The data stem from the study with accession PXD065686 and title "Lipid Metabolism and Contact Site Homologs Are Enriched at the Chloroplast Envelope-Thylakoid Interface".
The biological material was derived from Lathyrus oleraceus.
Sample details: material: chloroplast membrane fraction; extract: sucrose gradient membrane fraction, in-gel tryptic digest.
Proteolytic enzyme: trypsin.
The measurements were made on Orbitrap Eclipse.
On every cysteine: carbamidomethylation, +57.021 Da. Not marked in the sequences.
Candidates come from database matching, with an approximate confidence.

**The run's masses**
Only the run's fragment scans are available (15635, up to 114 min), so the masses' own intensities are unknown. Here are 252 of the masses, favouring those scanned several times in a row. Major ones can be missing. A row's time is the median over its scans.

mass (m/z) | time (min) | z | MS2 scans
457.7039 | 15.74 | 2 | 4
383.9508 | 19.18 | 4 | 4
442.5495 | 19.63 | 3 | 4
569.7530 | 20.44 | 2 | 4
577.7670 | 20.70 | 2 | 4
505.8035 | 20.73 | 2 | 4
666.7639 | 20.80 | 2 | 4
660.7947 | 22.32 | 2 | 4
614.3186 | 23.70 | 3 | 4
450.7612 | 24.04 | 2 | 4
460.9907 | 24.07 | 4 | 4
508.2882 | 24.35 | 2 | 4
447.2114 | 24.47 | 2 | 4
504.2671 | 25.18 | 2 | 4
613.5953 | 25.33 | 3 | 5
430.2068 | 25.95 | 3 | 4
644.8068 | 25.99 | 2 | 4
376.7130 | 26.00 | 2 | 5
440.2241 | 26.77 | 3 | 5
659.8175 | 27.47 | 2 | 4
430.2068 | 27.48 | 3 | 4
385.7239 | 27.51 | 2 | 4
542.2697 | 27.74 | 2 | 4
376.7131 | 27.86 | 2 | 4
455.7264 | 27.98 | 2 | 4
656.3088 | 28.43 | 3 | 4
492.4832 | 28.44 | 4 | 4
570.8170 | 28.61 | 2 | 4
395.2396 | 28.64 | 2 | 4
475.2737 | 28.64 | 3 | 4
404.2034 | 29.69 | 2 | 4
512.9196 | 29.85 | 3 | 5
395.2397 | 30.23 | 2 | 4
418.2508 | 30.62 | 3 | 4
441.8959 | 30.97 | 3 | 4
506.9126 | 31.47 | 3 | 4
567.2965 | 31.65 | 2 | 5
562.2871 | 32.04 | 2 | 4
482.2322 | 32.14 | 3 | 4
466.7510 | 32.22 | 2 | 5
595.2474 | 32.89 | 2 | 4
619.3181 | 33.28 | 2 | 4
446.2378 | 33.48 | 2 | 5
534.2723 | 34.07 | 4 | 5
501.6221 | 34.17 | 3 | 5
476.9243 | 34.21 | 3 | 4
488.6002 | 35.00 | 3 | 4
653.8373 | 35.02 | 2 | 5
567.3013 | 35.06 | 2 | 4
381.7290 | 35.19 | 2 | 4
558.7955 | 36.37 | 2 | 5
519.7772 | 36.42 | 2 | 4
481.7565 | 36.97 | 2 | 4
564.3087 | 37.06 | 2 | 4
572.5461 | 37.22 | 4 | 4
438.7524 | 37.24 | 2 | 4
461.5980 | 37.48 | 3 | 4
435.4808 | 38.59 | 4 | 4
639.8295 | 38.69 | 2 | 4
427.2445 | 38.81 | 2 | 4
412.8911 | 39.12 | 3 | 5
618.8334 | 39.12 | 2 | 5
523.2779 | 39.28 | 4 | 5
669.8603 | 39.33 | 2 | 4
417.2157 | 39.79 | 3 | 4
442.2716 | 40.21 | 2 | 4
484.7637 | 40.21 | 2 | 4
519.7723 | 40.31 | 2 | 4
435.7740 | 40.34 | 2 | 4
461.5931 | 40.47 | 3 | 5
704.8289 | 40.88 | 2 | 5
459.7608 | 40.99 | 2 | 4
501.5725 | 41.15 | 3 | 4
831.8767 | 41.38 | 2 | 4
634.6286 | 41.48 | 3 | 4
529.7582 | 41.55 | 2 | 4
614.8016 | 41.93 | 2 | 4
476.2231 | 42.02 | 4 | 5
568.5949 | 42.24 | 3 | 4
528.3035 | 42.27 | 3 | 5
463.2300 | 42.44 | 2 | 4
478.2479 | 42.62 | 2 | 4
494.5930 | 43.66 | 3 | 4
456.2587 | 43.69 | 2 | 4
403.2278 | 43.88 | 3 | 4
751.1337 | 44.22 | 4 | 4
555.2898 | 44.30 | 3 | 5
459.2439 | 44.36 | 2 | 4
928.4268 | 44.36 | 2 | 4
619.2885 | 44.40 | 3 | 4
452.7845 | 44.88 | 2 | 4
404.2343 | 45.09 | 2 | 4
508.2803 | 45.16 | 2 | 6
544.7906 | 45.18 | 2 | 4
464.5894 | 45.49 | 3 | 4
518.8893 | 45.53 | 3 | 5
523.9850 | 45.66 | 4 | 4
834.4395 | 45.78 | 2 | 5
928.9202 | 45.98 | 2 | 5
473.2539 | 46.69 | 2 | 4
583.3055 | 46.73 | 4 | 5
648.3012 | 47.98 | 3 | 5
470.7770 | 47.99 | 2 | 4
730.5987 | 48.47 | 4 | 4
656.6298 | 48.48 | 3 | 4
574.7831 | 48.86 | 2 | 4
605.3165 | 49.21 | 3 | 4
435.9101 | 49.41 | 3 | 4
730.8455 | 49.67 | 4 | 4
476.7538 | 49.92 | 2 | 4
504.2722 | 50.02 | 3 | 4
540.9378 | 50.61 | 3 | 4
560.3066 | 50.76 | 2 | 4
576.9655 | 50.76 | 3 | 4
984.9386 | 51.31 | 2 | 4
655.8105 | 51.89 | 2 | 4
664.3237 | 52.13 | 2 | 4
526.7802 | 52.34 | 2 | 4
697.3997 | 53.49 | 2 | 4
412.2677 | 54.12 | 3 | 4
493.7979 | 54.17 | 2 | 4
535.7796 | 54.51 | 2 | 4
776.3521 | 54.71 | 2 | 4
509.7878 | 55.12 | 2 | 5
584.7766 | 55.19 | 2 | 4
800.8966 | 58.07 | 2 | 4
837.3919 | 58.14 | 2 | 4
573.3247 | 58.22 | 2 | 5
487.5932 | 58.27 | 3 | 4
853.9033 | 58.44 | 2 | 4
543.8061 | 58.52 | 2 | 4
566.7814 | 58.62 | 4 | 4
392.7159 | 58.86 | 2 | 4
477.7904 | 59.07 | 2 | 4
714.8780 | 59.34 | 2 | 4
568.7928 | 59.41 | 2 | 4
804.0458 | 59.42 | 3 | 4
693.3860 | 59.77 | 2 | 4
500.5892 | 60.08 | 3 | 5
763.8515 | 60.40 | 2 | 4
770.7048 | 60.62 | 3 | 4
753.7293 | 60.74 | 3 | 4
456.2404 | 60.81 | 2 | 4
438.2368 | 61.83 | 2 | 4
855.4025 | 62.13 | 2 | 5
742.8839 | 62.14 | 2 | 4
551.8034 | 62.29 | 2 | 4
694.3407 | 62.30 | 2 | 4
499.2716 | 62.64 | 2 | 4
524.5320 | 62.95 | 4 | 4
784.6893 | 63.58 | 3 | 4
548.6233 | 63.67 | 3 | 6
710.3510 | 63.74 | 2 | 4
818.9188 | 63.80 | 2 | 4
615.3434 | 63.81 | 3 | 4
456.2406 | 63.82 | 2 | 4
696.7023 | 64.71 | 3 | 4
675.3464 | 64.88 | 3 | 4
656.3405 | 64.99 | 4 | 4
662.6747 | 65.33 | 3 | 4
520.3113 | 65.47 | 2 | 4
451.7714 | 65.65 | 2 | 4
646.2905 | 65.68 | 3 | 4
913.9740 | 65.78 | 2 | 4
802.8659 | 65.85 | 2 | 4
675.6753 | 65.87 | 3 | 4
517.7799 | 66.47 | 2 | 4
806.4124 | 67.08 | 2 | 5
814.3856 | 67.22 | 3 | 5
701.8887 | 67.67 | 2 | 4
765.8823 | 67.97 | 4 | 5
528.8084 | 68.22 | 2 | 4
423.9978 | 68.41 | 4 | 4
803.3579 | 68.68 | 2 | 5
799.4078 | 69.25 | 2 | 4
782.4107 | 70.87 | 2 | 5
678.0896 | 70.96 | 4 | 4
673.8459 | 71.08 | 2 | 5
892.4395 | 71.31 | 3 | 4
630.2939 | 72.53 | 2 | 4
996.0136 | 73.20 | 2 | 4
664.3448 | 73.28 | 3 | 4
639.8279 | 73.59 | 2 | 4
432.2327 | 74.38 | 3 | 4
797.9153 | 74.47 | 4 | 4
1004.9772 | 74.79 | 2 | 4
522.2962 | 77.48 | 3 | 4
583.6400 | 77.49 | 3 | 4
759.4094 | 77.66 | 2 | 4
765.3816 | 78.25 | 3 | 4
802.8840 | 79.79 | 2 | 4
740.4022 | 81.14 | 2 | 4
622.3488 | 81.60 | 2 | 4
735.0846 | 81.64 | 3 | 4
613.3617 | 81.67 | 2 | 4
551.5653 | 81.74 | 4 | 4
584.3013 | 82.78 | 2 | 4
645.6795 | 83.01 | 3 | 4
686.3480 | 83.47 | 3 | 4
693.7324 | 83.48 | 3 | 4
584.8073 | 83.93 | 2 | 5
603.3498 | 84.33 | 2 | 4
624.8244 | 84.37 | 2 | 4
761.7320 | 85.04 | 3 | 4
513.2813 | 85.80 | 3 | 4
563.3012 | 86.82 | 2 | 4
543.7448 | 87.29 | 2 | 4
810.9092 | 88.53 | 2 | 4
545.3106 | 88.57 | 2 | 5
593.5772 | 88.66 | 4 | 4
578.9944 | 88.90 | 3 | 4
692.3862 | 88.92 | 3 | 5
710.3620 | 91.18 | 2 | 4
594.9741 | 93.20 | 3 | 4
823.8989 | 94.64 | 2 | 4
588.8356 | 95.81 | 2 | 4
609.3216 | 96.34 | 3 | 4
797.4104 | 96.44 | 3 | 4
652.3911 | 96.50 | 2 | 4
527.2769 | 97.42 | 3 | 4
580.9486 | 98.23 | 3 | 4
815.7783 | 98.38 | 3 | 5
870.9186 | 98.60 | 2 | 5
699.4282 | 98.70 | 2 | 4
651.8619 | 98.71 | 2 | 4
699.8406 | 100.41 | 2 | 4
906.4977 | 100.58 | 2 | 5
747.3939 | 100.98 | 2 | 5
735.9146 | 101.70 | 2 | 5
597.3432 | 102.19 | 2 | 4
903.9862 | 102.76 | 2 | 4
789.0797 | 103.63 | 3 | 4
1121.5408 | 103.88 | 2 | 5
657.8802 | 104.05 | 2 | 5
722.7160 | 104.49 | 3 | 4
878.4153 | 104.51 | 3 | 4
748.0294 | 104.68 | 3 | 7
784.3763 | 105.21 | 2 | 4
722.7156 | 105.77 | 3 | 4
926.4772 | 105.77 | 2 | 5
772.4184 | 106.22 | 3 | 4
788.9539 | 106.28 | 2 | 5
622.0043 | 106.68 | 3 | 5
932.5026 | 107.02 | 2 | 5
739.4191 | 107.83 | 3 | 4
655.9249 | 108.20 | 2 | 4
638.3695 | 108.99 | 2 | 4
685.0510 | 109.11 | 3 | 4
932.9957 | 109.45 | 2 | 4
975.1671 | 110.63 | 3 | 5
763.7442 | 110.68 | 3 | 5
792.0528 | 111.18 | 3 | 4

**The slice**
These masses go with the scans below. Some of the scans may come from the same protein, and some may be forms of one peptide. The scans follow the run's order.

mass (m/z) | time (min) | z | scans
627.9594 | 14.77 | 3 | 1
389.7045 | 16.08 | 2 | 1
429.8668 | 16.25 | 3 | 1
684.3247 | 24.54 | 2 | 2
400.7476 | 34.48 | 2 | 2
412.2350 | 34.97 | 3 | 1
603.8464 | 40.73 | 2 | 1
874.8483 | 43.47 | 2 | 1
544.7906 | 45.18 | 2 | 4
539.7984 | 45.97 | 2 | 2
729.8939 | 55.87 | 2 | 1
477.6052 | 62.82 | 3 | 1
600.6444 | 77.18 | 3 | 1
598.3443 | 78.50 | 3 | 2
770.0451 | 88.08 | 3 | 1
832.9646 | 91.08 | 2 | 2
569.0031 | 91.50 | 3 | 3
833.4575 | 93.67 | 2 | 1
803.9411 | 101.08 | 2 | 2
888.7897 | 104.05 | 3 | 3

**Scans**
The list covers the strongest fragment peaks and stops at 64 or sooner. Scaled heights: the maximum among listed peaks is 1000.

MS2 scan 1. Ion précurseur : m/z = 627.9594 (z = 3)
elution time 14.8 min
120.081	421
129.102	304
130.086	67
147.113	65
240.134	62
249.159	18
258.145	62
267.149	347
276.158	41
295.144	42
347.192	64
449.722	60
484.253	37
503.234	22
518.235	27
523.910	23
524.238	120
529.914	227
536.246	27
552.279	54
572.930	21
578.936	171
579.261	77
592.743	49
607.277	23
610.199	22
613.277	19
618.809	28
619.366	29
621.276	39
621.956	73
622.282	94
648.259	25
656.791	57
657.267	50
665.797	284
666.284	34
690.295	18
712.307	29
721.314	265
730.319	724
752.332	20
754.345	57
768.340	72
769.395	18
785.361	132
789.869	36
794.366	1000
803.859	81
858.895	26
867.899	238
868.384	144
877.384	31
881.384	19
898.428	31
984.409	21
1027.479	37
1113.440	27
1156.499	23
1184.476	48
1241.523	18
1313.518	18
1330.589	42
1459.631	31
Assignments:
147.113	y1
276.158	y2
347.192	y3
484.253	y4
769.395	y6
449.722	y7^2
1027.479	y8
622.282	y10^2
1330.589	y11
665.797	y11^2
1459.631	y12
730.319	y12^2
794.366	y13^2
529.914	y13^3
867.899	y14^2
578.936	y14^3
295.144	b2
552.279	b4
768.340	b12^2
803.859	b13^2
868.384	b14^2
129.102	y1-18
130.086	y1-17
258.145	y2-18
613.277	y10-18^2
656.791	y11-18^2
721.314	y12-18^2
785.361	y13-18^2
858.895	y14-18^2
267.149	a2
621.956	precursor-18^3
120.081	imm F
Peptide matches:
- FFKESSEEEREHAEK, probability 0.99

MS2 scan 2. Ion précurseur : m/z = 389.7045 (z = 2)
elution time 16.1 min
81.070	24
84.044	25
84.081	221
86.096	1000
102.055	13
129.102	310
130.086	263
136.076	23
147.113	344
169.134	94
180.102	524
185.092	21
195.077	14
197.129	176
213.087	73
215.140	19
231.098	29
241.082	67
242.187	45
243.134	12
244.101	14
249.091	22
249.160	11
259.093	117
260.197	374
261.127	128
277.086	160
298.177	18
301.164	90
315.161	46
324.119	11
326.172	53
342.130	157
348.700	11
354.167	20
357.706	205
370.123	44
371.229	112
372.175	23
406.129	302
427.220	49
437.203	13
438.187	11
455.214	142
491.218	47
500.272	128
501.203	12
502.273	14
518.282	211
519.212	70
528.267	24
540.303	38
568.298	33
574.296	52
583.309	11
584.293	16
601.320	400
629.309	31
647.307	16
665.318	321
Assignments: none made
Peptide matches: unassigned

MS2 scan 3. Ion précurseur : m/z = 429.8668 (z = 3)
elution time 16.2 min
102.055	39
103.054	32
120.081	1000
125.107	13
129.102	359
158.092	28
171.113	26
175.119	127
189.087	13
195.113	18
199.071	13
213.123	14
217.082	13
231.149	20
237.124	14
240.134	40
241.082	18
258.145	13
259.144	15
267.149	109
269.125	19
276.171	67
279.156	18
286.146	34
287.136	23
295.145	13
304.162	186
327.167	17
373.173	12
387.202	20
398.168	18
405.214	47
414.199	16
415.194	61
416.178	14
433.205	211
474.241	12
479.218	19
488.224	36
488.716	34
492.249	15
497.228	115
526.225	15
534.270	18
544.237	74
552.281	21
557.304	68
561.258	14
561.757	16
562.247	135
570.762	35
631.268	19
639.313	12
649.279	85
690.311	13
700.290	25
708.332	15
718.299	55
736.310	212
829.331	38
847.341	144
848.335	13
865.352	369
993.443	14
Compared with scan 1, this peptide measures about 594.28 Da lighter. Shared peaks include scan 1's b2 and b4. Moved by the same mass, divided by the ion's charge: that scan's y6 to 175.119 (y1 here), y8 to 433.205 (y3 here), y11 to 736.310 (y6 here), y12 to 865.352 (y7 here), y13^2 to 497.228 (y8^2 here).
Assignments:
175.119	y1
304.162	y2
433.205	y3
562.247	y4
649.279	y5
736.310	y6
865.352	y7
993.443	y8
497.228	y8^2
570.762	y9^2
295.145	b2
552.281	b4
639.313	b5
158.092	y1-17
287.136	y2-17
415.194	y3-18
416.178	y3-17
544.237	y4-18
631.268	y5-18
718.299	y6-18
847.341	y7-18
848.335	y7-17
488.224	y8-18^2
488.716	y8-17^2
561.757	y9-18^2
534.270	b4-18
708.332	b6-18
267.149	a2
189.087	int ES-28
199.071	int ES-18
217.082	int ES
240.134	int KE-18
258.145	int KE
276.171	int FK
387.202	int FKE-18
405.214	int FKE
492.249	int FKES
102.055	imm E
120.081	imm F
Peptide matches:
- FFKESSEEER, probability 0.99

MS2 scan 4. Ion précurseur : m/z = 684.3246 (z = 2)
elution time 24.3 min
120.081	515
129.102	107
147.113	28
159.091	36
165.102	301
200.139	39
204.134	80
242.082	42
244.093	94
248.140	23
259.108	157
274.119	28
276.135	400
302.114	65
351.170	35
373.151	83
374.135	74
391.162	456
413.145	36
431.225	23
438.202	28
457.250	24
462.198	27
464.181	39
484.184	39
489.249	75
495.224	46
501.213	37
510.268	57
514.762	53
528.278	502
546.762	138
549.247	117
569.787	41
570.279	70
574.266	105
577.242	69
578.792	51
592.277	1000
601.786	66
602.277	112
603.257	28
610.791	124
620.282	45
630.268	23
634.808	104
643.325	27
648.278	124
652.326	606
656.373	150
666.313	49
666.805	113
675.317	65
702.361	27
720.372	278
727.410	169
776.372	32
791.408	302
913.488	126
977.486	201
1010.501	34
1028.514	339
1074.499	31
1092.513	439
Assignments:
147.113	y1
204.134	y2
351.170	y3
438.202	y4
495.224	y5
592.277	y6
720.372	y7
791.408	y8
977.486	y9
489.249	y9^2
1092.513	y10
546.762	y10^2
610.791	y11^2
276.135	b2
391.162	b3
577.242	b4
648.278	b5
776.372	b6
129.102	y1-18
431.225	y5-64
528.278	y6-64
574.266	y6-18
656.373	y7-64
702.361	y7-18
727.410	y8-64
913.488	y9-64
457.250	y9-64^2
1028.514	y10-64
1074.499	y10-18
514.762	y10-64^2
578.792	y11-64^2
601.786	y11-18^2
259.108	b2-17
373.151	b3-18
374.135	b3-17
630.268	b5-18
248.140	a2
549.247	a4
620.282	a5
652.326	precursor-64^2
675.317	precursor-18^2
200.139	int AK
244.093	int QD
274.119	int DW-28
302.114	int DW
501.213	int QDWA
120.081	imm F
159.091	imm W
Peptide matches:
- FQDWAKPGSM[+15.9949]GK, probability 0.99

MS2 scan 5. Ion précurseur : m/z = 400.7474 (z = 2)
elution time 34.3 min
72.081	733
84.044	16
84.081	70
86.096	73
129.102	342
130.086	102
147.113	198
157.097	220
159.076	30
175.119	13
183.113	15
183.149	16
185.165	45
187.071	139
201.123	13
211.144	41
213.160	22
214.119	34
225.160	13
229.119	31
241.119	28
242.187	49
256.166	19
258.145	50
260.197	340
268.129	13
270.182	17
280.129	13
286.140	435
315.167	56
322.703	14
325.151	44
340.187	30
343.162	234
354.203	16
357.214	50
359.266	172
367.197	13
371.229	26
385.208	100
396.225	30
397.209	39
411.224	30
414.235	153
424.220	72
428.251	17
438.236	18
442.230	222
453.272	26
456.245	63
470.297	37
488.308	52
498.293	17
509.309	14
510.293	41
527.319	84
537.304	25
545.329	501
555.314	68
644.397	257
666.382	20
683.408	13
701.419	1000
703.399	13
Assignments:
147.113	y1
260.197	y2
359.266	y3
488.308	y4
545.329	y5
644.397	y6
322.703	y6^2
701.419	y7
157.097	b2
256.166	b3
442.230	b5
130.086	y1-17
242.187	y2-18
470.297	y4-18
527.319	y5-18
683.408	y7-18
424.220	b5-18
129.102	a2
414.235	a5
159.076	int GE-28
185.165	int VI-28
187.071	int GE
201.123	int EV-28
213.160	int VI
214.119	int GVG
229.119	int EV
268.129	int VGE-18
286.140	int VGE
343.162	int GVGE
385.208	int VGEV
72.081	imm V
84.044	imm E-18
84.081	imm K-17
86.096	imm L/I
Peptide matches:
- VGVGEVIK, probability 0.99

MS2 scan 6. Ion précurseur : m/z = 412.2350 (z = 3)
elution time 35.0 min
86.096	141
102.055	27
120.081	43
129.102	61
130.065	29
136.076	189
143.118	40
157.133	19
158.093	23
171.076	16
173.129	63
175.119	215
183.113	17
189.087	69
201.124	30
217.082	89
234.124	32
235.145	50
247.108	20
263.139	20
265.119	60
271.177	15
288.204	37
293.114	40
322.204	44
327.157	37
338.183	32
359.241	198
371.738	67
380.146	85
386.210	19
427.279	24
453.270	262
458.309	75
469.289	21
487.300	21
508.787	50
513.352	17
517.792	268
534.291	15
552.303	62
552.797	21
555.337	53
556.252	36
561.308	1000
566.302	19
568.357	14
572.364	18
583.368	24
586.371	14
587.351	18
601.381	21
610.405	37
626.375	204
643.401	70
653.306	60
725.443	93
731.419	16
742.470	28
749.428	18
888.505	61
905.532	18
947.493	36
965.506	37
Assignments:
175.119	y1
572.364	y4
643.401	y5
322.204	y5^2
742.470	y6
371.738	y6^2
905.532	y7
453.270	y7^2
517.792	y8^2
561.308	y9^2
201.124	b2
158.093	y1-17
427.279	y3-17
555.337	y4-17
626.375	y5-17
725.443	y6-17
888.505	y7-17
508.787	y8-18^2
552.303	y9-18^2
552.797	y9-17^2
183.113	b2-18
173.129	a2
189.087	int SE-28
217.082	int SE
235.145	int YV-28
263.139	int YV
265.119	int EY-28
293.114	int EY
380.146	int SEY
469.289	int AQLR
86.096	imm L/I
102.055	imm E
136.076	imm Y
Peptide matches:
- ISEYVAQLRR, probability 0.98

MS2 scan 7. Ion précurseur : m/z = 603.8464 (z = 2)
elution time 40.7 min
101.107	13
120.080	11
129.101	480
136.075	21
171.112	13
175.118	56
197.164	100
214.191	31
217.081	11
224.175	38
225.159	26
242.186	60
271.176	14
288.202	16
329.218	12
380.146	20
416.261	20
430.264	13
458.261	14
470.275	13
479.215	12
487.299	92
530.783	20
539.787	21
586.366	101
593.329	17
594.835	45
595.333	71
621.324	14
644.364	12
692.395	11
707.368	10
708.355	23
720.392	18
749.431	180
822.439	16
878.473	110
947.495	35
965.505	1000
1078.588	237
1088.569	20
Assignments:
175.118	y1
288.202	y2
416.261	y3
487.299	y4
586.366	y5
749.431	y6
878.473	y7
965.505	y8
1078.588	y9
242.186	b2
329.218	b3
458.261	b4
621.324	b5
720.392	b6
271.176	y2-17
470.275	y4-17
947.495	y8-18
224.175	b2-18
225.159	b2-17
101.107	a1
214.191	a2
430.264	a4
593.329	a5
692.395	a6
594.835	precursor-18^2
595.333	precursor-17^2
171.112	int VA
217.081	int SE
380.146	int SEY
479.215	int SEYV
136.075	imm Y
Peptide matches:
- KISEYVAQLR, probability 0.99

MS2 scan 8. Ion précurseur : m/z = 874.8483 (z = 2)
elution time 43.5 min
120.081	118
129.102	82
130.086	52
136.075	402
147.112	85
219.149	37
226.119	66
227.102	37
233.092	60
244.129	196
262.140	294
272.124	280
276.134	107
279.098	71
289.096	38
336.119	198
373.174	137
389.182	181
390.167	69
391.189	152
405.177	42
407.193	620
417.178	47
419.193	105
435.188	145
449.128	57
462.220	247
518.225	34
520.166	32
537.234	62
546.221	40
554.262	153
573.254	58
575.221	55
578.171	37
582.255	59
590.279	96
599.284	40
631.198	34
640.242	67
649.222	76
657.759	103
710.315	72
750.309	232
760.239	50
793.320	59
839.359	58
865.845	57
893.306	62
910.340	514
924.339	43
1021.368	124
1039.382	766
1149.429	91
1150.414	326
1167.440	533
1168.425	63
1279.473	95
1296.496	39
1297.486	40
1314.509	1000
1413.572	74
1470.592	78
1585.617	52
Assignments: none made
Peptide matches: unknown

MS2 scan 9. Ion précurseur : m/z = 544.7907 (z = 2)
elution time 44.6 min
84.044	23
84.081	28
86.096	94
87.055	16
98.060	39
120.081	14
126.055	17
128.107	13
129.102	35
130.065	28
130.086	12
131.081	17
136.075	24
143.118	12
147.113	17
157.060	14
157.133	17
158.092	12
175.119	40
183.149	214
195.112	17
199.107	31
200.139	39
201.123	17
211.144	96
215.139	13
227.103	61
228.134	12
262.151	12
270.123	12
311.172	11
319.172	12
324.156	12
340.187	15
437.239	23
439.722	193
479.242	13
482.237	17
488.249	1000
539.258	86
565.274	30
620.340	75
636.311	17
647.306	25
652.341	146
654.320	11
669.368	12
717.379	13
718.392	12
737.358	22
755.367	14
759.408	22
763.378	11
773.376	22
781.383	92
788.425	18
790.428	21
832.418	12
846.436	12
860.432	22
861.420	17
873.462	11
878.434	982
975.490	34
Assignments:
175.119	y1
262.151	y2
319.172	y3
482.237	y4
539.258	y5
652.341	y6
781.383	y7
878.434	y8
439.722	y8^2
975.490	y9
488.249	y9^2
211.144	b2
437.239	b4
158.092	y1-17
763.378	y7-18
860.432	y8-18
479.242	y9-18^2
183.149	a2
195.112	int PP
199.107	int PE-28
227.103	int PE
324.156	int PPE
340.187	int PEL
84.044	imm E-18
86.096	imm L/I
136.075	imm Y
Peptide matches:
- LPPELGYGSR, probability 0.99

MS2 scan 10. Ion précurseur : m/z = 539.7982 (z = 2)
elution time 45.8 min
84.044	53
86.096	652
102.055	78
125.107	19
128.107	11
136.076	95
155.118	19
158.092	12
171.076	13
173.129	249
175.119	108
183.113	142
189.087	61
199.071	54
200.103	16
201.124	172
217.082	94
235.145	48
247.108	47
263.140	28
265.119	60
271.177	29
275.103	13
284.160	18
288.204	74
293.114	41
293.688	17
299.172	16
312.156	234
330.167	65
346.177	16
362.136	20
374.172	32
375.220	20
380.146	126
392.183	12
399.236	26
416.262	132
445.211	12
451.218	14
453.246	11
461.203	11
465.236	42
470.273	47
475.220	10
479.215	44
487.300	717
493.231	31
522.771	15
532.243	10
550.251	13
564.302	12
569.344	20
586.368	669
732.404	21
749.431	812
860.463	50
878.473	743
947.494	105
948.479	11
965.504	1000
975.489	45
Against scan 7, this peptide measures about 128.10 Da lighter. Shared peaks include scan 7's y1, y2, y3, y4, y5, y6, y7 and y8. Moved by the same mass: that scan's b3 to 201.124 (b2 here), b4 to 330.167 (b3 here), b5 to 493.231 (b4 here).
Assignments:
175.119	y1
288.204	y2
416.262	y3
487.300	y4
586.368	y5
293.688	y5^2
749.431	y6
375.220	y6^2
878.473	y7
965.504	y8
201.124	b2
330.167	b3
493.231	b4
158.092	y1-17
271.177	y2-17
399.236	y3-17
470.273	y4-17
569.344	y5-17
732.404	y6-17
860.463	y7-18
947.494	y8-18
948.479	y8-17
183.113	b2-18
312.156	b3-18
475.220	b4-18
173.129	a2
465.236	a4
189.087	int SE-28
199.071	int SE-18
200.103	int AQ
217.082	int SE
235.145	int YV-28
263.140	int YV
265.119	int EY-28
275.103	int EY-18
293.114	int EY
299.172	int VAQ
362.136	int SEY-18
374.172	int EYV-18
380.146	int SEY
392.183	int EYV
479.215	int SEYV
84.044	imm E-18
86.096	imm L/I
102.055	imm E
136.076	imm Y
Peptide matches:
- ISEYVAQLR, probability 0.99

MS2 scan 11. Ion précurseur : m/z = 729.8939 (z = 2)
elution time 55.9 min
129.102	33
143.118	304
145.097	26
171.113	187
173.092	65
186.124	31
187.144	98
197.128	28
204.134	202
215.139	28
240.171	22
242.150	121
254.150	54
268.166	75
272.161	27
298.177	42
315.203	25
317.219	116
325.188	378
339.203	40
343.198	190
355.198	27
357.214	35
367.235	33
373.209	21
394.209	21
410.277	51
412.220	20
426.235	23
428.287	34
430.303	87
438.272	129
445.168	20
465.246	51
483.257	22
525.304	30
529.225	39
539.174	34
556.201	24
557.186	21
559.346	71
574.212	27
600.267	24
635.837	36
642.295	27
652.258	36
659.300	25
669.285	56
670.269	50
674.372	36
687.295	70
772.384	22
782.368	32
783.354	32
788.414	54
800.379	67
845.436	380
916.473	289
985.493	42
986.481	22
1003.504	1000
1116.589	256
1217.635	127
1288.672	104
Assignments:
204.134	y2
317.219	y3
430.303	y4
559.346	y5
674.372	y6
788.414	y7
845.436	y8
916.473	y9
1003.504	y10
1116.589	y11
1217.635	y12
1288.672	y13
171.113	b2
242.150	b3
343.198	b4
129.102	y1-18
186.124	y2-18
985.493	y10-18
986.481	y10-17
635.837	y13-18^2
325.188	b4-18
438.272	b5-18
525.304	b6-18
143.118	a2
315.203	a4
145.097	int AT-28
173.092	int AT
187.144	int TI-28
197.128	int TI-18
215.139	int TI
254.150	int VAT-18
272.161	int VAT
373.209	int ATIS
Peptide matches:
- AVATISAGNDELIGK, probability 0.99

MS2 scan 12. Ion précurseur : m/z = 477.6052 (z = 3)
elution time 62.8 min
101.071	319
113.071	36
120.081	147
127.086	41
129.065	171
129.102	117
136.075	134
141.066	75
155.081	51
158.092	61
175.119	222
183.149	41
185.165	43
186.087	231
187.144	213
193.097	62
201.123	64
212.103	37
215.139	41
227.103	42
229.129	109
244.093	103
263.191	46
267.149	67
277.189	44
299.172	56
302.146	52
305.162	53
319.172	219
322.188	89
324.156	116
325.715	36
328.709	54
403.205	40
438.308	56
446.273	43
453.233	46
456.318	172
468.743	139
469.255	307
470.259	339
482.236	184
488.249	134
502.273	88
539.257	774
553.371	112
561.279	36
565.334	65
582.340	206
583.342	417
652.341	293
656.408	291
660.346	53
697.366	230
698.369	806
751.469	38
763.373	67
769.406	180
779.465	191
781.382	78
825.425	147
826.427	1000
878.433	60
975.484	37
Against scan 9, this peptide measures about 342.23 Da heavier. The peaks in common include that scan's y3, y4, y5, y6, y7, y8, y9 and y9^2. Moved by the same mass: scan 9's b2 to 553.371 (b5 here), b4 to 779.465 (b7 here).
Assignments:
175.119	y1
319.172	y3
482.236	y4
539.257	y5
652.341	y6
781.382	y7
878.433	y8
975.484	y9
488.249	y9^2
215.139	b2
456.318	b4
553.371	b5
277.189	b5^2
325.715	b6^2
779.465	b7
158.092	y1-17
302.146	y3-17
763.373	y7-18
438.308	b4-18
187.144	a2
751.469	a7
324.156	int PPE
136.075	imm Y
Peptide matches:
- TLKLPPELGYGSR, probability 0.99
Apparently also in the isolation window: GAGADIFFR [z=2] - b2 129.065, b3 186.087, y2 322.188, y3 469.255, y4 582.340, y5 697.366, y7 825.425

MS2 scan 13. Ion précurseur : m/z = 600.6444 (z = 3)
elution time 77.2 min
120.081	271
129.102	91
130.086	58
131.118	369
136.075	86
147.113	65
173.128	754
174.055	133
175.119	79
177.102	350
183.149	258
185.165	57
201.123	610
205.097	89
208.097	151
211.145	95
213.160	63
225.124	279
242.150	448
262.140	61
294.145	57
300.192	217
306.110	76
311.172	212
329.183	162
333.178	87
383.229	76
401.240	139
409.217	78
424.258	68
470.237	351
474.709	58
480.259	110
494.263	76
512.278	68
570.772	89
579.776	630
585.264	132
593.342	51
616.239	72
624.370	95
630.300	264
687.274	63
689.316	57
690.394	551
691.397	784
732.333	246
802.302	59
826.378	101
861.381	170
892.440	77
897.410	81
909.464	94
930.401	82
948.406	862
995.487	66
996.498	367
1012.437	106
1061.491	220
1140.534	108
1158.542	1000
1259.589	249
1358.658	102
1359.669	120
Assignments:
147.113	y1
262.140	y2
333.178	y3
470.237	y4
585.264	y5
732.333	y6
861.381	y7
948.406	y8
474.709	y8^2
1061.491	y9
1158.542	y10
579.776	y10^2
1259.589	y11
630.300	y11^2
1358.658	y12
242.150	b2
329.183	b3
129.102	y1-18
130.086	y1-17
930.401	y8-18
1140.534	y10-18
570.772	y10-18^2
225.124	b2-17
311.172	b3-18
424.258	b4-18
624.370	b6-18
173.128	int SI-28
183.149	int PL-28
185.165	int IV-28
201.123	int SI
211.145	int PL
213.160	int IV
300.192	int SIV
401.240	int SIVT
689.316	int PLSEFD
120.081	imm F
1359.669	y12+i
Peptide matches:
- LQSIVTPLSEFDHADK, probability 0.99

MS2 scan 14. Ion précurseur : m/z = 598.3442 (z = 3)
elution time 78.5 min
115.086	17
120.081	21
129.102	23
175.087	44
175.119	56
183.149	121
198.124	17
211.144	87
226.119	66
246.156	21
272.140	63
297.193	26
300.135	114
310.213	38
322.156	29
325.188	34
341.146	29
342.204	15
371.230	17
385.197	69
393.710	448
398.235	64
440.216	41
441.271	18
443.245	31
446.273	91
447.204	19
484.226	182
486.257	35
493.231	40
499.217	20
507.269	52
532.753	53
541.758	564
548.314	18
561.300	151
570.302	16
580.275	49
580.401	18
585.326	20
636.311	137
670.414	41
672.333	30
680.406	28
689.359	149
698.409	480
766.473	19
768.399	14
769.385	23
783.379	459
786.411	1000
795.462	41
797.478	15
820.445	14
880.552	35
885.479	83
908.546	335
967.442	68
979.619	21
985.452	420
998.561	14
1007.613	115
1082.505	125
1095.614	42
Assignments:
175.119	y1
246.156	y2
446.273	y4
561.300	y5
689.359	y6
786.411	y7
393.710	y7^2
885.479	y8
443.245	y8^2
998.561	y9
1095.614	y10
548.314	y10^2
371.230	b3
486.257	b4
698.409	b6
795.462	b7
398.235	b7^2
908.546	b8
1007.613	b9
672.333	y6-17
768.399	y7-18
769.385	y7-17
385.197	y7-17^2
670.414	a6
880.552	a8
979.619	a9
183.149	int PI-28
198.124	int PQ-28
211.144	int PI
226.119	int PQ
310.213	int LVP
325.188	int VPQ
341.146	int PQD
342.204	int LDL
440.216	int VPQD
441.271	int LDLV
Peptide matches:
- KELDLVPIVPQDSIAR, probability 0.99

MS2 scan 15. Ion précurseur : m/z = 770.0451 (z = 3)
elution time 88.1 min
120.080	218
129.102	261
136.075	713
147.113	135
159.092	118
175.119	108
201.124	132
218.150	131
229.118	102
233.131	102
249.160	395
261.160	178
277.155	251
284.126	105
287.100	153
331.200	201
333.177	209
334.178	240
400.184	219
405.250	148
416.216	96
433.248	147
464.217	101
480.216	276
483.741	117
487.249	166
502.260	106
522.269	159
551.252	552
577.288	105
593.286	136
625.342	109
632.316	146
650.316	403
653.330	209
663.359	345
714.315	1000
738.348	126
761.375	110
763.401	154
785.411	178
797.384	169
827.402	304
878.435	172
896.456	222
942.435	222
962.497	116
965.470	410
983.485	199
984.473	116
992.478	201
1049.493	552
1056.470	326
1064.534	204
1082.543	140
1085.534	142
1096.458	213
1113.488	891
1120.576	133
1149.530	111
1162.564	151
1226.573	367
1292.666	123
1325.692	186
Assignments:
147.113	y1
218.150	y2
333.177	y3
480.216	y4
551.252	y5
714.315	y6
827.402	y7
942.435	y8
1056.470	y9
1113.488	y10
1226.573	y11
277.155	b2
334.178	b3
433.248	b4
653.330	b6
797.384	b8
896.456	b9
983.485	b10
1082.543	b11
129.102	y1-18
201.124	y2-17
416.216	y4-64
487.249	y5-64
650.316	y6-64
763.401	y7-64
992.478	y9-64
1049.493	y10-64
1096.458	y10-17
878.435	b9-18
965.470	b10-18
1064.534	b11-18
249.160	a2
405.250	a4
229.118	int DI
287.100	int GND
400.184	int LGND
136.075	imm Y
Peptide matches:
- IYGVGYSGVSVLGNDIYAM[+15.9949]DAK, probability 0.99

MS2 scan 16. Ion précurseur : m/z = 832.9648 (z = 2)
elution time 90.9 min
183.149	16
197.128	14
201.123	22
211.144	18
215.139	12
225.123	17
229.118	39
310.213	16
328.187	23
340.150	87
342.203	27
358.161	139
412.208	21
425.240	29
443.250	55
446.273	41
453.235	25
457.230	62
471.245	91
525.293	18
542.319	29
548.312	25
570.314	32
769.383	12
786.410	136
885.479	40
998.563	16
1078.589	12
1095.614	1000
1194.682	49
Against scan 14, the neutral mass is about 128.10 Da lighter. Shared peaks include scan 14's y4, y7, y8, y9, y10 and y10^2. Moved by the same mass: that scan's b4 to 358.161 (b3 here), b6 to 570.314 (b5 here).
Assignments:
446.273	y4
786.410	y7
885.479	y8
998.563	y9
1095.614	y10
548.312	y10^2
1194.682	y11
358.161	b3
471.245	b4
570.314	b5
769.383	y7-17
1078.589	y10-17
225.123	b2-18
340.150	b3-18
453.235	b4-18
215.139	a2
443.250	a4
542.319	a5
183.149	int PI-28
197.128	int VP
201.123	int SI
211.144	int PI
229.118	int LD
310.213	int LVP
328.187	int DLV
342.203	int LDL
425.240	int DLVP
Peptide matches:
- ELDLVPIVPQDSIAR, probability 0.99

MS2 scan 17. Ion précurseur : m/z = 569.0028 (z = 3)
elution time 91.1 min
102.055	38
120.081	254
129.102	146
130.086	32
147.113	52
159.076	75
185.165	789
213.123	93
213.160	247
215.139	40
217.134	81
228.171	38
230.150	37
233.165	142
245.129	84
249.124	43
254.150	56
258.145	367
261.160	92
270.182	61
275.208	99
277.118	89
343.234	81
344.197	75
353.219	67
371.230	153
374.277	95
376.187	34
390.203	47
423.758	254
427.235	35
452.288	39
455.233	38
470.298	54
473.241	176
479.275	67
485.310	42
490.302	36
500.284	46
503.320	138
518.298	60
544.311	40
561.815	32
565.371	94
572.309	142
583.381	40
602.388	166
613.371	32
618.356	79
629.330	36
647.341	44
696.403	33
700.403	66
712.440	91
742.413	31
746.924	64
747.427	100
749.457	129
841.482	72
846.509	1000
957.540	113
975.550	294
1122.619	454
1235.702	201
Assignments:
147.113	y1
275.208	y2
374.277	y3
503.320	y4
602.388	y5
749.457	y6
846.509	y7
423.758	y7^2
975.550	y8
1122.619	y9
561.815	y9^2
1235.702	y10
618.356	y10^2
696.403	y12^2
746.924	y13^2
213.160	b2
371.230	b4
470.298	b5
583.381	b6
129.102	y1-18
130.086	y1-17
485.310	y4-18
957.540	y8-18
479.275	y8-18^2
353.219	b4-18
452.288	b5-18
565.371	b6-18
712.440	b7-18
841.482	b8-18
185.165	a2
343.234	a4
159.076	int TG
215.139	int LT
217.134	int PF-28
228.171	int VK
233.165	int LF-28
245.129	int PF
249.124	int FE-28
258.145	int TGV
261.160	int LF
270.182	int GVL
277.118	int FE
344.197	int PFV
376.187	int FVE
390.203	int LFE
473.241	int EPFV
572.309	int PFVEV
700.403	int PFVEVK
102.055	imm E
120.081	imm F
747.427	y13^2+i
Peptide matches:
- VLTGVLFEPFVEVKK, probability 0.99

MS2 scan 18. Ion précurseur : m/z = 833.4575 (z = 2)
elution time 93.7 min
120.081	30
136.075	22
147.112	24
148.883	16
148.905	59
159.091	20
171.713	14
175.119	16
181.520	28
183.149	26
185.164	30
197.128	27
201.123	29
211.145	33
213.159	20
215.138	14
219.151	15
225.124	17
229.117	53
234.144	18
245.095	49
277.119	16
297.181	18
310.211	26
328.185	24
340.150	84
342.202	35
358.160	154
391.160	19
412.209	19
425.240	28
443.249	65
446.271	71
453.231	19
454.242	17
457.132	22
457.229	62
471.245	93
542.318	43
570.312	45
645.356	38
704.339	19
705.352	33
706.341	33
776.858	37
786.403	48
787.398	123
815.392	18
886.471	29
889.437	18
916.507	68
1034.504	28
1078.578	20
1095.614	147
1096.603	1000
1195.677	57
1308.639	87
Relative to scan 16, this peptide measures about 0.99 Da heavier. Recurring here: that scan's b3, b4, b5 and y4. Shifted by that mass: scan 16's y7 to 787.398, y8 to 886.471, y10 to 1096.603, y11 to 1195.677.
Assignments:
175.119	y1
446.271	y4
787.398	y7
886.471	y8
1096.603	y10
1195.677	y11
358.160	b3
471.245	b4
570.312	b5
1078.578	y10-18
225.124	b2-18
340.150	b3-18
453.231	b4-18
215.138	a2
443.249	a4
542.318	a5
183.149	int PI-28
185.164	int LV-28
197.128	int VP
201.123	int SI
211.145	int PI
213.159	int LV
229.117	int LD
310.211	int LVP
328.185	int DLV
342.202	int LDL
425.240	int DLVP
Peptide matches:
- ELDLVPIVPQ[+0.9840]DSIAR, probability 0.95

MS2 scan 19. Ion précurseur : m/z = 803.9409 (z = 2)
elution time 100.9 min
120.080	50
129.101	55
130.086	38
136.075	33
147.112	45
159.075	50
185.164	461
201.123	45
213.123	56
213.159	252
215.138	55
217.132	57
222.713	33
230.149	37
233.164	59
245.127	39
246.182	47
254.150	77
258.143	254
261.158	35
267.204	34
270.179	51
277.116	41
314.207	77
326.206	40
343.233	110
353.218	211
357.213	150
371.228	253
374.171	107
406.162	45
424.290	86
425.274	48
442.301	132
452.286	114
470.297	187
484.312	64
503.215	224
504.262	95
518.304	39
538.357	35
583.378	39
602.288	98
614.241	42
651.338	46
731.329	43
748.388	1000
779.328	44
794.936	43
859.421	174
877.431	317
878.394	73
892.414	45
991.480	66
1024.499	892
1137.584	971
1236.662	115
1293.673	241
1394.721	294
Assignments:
147.112	y1
246.182	y2
504.262	y4
651.338	y5
748.388	y6
877.431	y7
1024.499	y8
1137.584	y9
1236.662	y10
1293.673	y11
1394.721	y12
213.159	b2
314.207	b3
371.228	b4
470.297	b5
583.378	b6
129.101	y1-18
130.086	y1-17
357.213	y3-18
859.421	y7-18
353.218	b4-18
452.286	b5-18
185.164	a2
343.233	a4
442.301	a5
794.936	precursor-18^2
159.075	int TG
215.138	int LT
217.132	int PF-28
233.164	int LF-28
245.127	int PF
258.143	int TGV
261.158	int LF
270.179	int GVL
374.171	int FEP
406.162	int FEE
503.215	int EPFE
120.080	imm F
Peptide matches:
- VLTGVLFEPFEEVK, probability 0.99

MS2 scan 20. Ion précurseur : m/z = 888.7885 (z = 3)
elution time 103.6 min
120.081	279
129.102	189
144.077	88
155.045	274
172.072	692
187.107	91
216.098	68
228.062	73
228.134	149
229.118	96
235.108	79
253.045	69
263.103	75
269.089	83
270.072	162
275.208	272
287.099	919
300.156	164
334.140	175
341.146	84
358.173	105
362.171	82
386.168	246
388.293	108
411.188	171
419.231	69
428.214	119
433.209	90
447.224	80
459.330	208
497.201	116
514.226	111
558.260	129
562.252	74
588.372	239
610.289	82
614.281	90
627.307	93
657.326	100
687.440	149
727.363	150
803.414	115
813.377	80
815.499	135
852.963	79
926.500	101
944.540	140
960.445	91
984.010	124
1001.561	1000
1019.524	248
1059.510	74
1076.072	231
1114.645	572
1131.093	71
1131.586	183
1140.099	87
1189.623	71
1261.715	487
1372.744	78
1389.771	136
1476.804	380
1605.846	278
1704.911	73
Assignments:
275.208	y2
388.293	y3
459.330	y4
588.372	y5
687.440	y6
815.499	y7
944.540	y8
1001.561	y9
1114.645	y10
1261.715	y11
1389.771	y12
1476.804	y13
1605.846	y14
1704.911	y15
852.963	y15^2
926.500	y16^2
984.010	y17^2
1019.524	y18^2
1076.072	y19^2
1140.099	y20^2
1189.623	y21^2
172.072	b2
287.099	b3
386.168	b4
514.226	b5
627.307	b6
813.377	b8
960.445	b9
1059.510	b10
129.102	y1-18
1372.744	y12-17
1131.093	y20-18^2
1131.586	y20-17^2
155.045	b2-17
269.089	b3-18
270.072	b3-17
497.201	b5-17
610.289	b6-17
144.077	a2
358.173	a4
216.098	int SQ
228.134	int VQ
229.118	int VE
235.108	int DF-28
263.103	int DF
300.156	int LAD
334.140	int ADF
362.171	int DFV
428.214	int QLAD
433.209	int ADFV
447.224	int LADF
120.081	imm F
Peptide matches:
- NGDVQLADFVESQFLGEQVEAIKK, probability 0.99

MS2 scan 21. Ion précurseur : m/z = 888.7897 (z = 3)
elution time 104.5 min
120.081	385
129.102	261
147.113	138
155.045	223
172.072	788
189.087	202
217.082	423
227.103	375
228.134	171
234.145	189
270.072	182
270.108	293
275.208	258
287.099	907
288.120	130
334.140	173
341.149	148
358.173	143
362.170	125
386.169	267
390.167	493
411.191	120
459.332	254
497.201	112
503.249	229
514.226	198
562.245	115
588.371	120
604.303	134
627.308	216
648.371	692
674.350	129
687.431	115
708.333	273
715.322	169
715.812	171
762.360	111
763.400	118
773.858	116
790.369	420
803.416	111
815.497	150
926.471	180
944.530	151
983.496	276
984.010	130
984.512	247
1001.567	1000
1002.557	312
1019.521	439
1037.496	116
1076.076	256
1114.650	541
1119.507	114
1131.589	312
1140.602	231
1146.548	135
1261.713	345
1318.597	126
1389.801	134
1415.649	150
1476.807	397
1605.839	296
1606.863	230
The same precursor as scan 20. Recurring here: scan 20's y10, y11, y12, y13, y14, y17^2, y18^2 and y19^2.
Assignments:
147.113	y1
275.208	y2
459.332	y4
588.371	y5
687.431	y6
815.497	y7
944.530	y8
1001.567	y9
1114.650	y10
1261.713	y11
1389.801	y12
1476.807	y13
1605.839	y14
803.416	y14^2
984.010	y17^2
1019.521	y18^2
1076.076	y19^2
172.072	b2
287.099	b3
386.169	b4
514.226	b5
627.308	b6
129.102	y1-18
1131.589	y20-17^2
155.045	b2-17
270.072	b3-17
497.201	b5-17
358.173	a4
189.087	int ES-28
217.082	int ES
228.134	int VQ
334.140	int ADF
362.170	int DFV
120.081	imm F
984.512	y17^2+i
Peptide matches:
- NGDVQLADFVESQFLGEQVEAIKK, probability 0.99

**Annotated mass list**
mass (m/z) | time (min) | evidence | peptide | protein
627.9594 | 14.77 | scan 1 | FFKESSEEEREHAEK | a variant or close relative of Ferritin (A0A9D4Y7B2)
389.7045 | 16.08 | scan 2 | unlabelled | -
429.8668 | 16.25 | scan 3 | FFKESSEEER | Ferritin (A0A9D4Y7B2)
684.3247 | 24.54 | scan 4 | FQDWAKPGSM[+15.9949]GK | lhca3
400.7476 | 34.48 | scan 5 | VGVGEVIK | peptidylprolyl isomerase (A0A9D4VMD4)
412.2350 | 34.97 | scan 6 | ISEYVAQLRR | Ferritin (A0A9D4Y7B2)
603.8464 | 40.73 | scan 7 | KISEYVAQLR | Ferritin (A0A9D4Y7B2)
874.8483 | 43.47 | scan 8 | unlabelled | -
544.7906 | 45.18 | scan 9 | LPPELGYGSR | peptidylprolyl isomerase (A0A9D4VMD4)
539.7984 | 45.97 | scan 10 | ISEYVAQLR | Ferritin (A0A9D4Y7B2)
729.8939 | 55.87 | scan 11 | AVATISAGNDELIGK | RuBisCO large subunit-binding protein subunit alpha, chloroplastic (P08926)
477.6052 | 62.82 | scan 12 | TLKLPPELGYGSR | peptidylprolyl isomerase (A0A9D4VMD4)
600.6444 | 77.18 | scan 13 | LQSIVTPLSEFDHADK | Ferritin (A0A9D4Y7B2)
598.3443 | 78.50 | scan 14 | KELDLVPIVPQDSIAR | a variant or close relative of Ferritin (A0A9D4Y7B2)
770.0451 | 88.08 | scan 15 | IYGVGYSGVSVLGNDIYAM[+15.9949]DAK | Small ribosomal subunit protein uS5c (A0A9D4ZVY5)
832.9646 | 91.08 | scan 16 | ELDLVPIVPQDSIAR | a variant or close relative of Ferritin (A0A9D4Y7B2)
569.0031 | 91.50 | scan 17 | VLTGVLFEPFVEVKK | Ferritin (A0A9D4Y7B2)
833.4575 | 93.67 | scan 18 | ELDLVPIVPQ[+0.9840]DSIAR | a variant or close relative of Ferritin (A0A9D4Y7B2)
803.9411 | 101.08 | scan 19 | VLTGVLFEPFEEVK | a variant or close relative of Ferritin (A0A9D4Y7B2)
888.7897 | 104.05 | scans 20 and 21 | NGDVQLADFVESQFLGEQVEAIKK | a variant or close relative of Ferritin (A0A9D4Y7B2)

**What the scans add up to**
- Scans 1, 3, 6, 7, 10, 13, 14, 16, 17, 18, 19, 20 and 21: 11 peptides of Ferritin (KIW84_021039, A0A9D4Y7B2) or of its close relatives.
- Scans 5, 9 and 12: 3 peptides of peptidylprolyl isomerase (KIW84_072207, A0A9D4VMD4). These scans cover residues 147-154 and 176-188 of its 215 residues.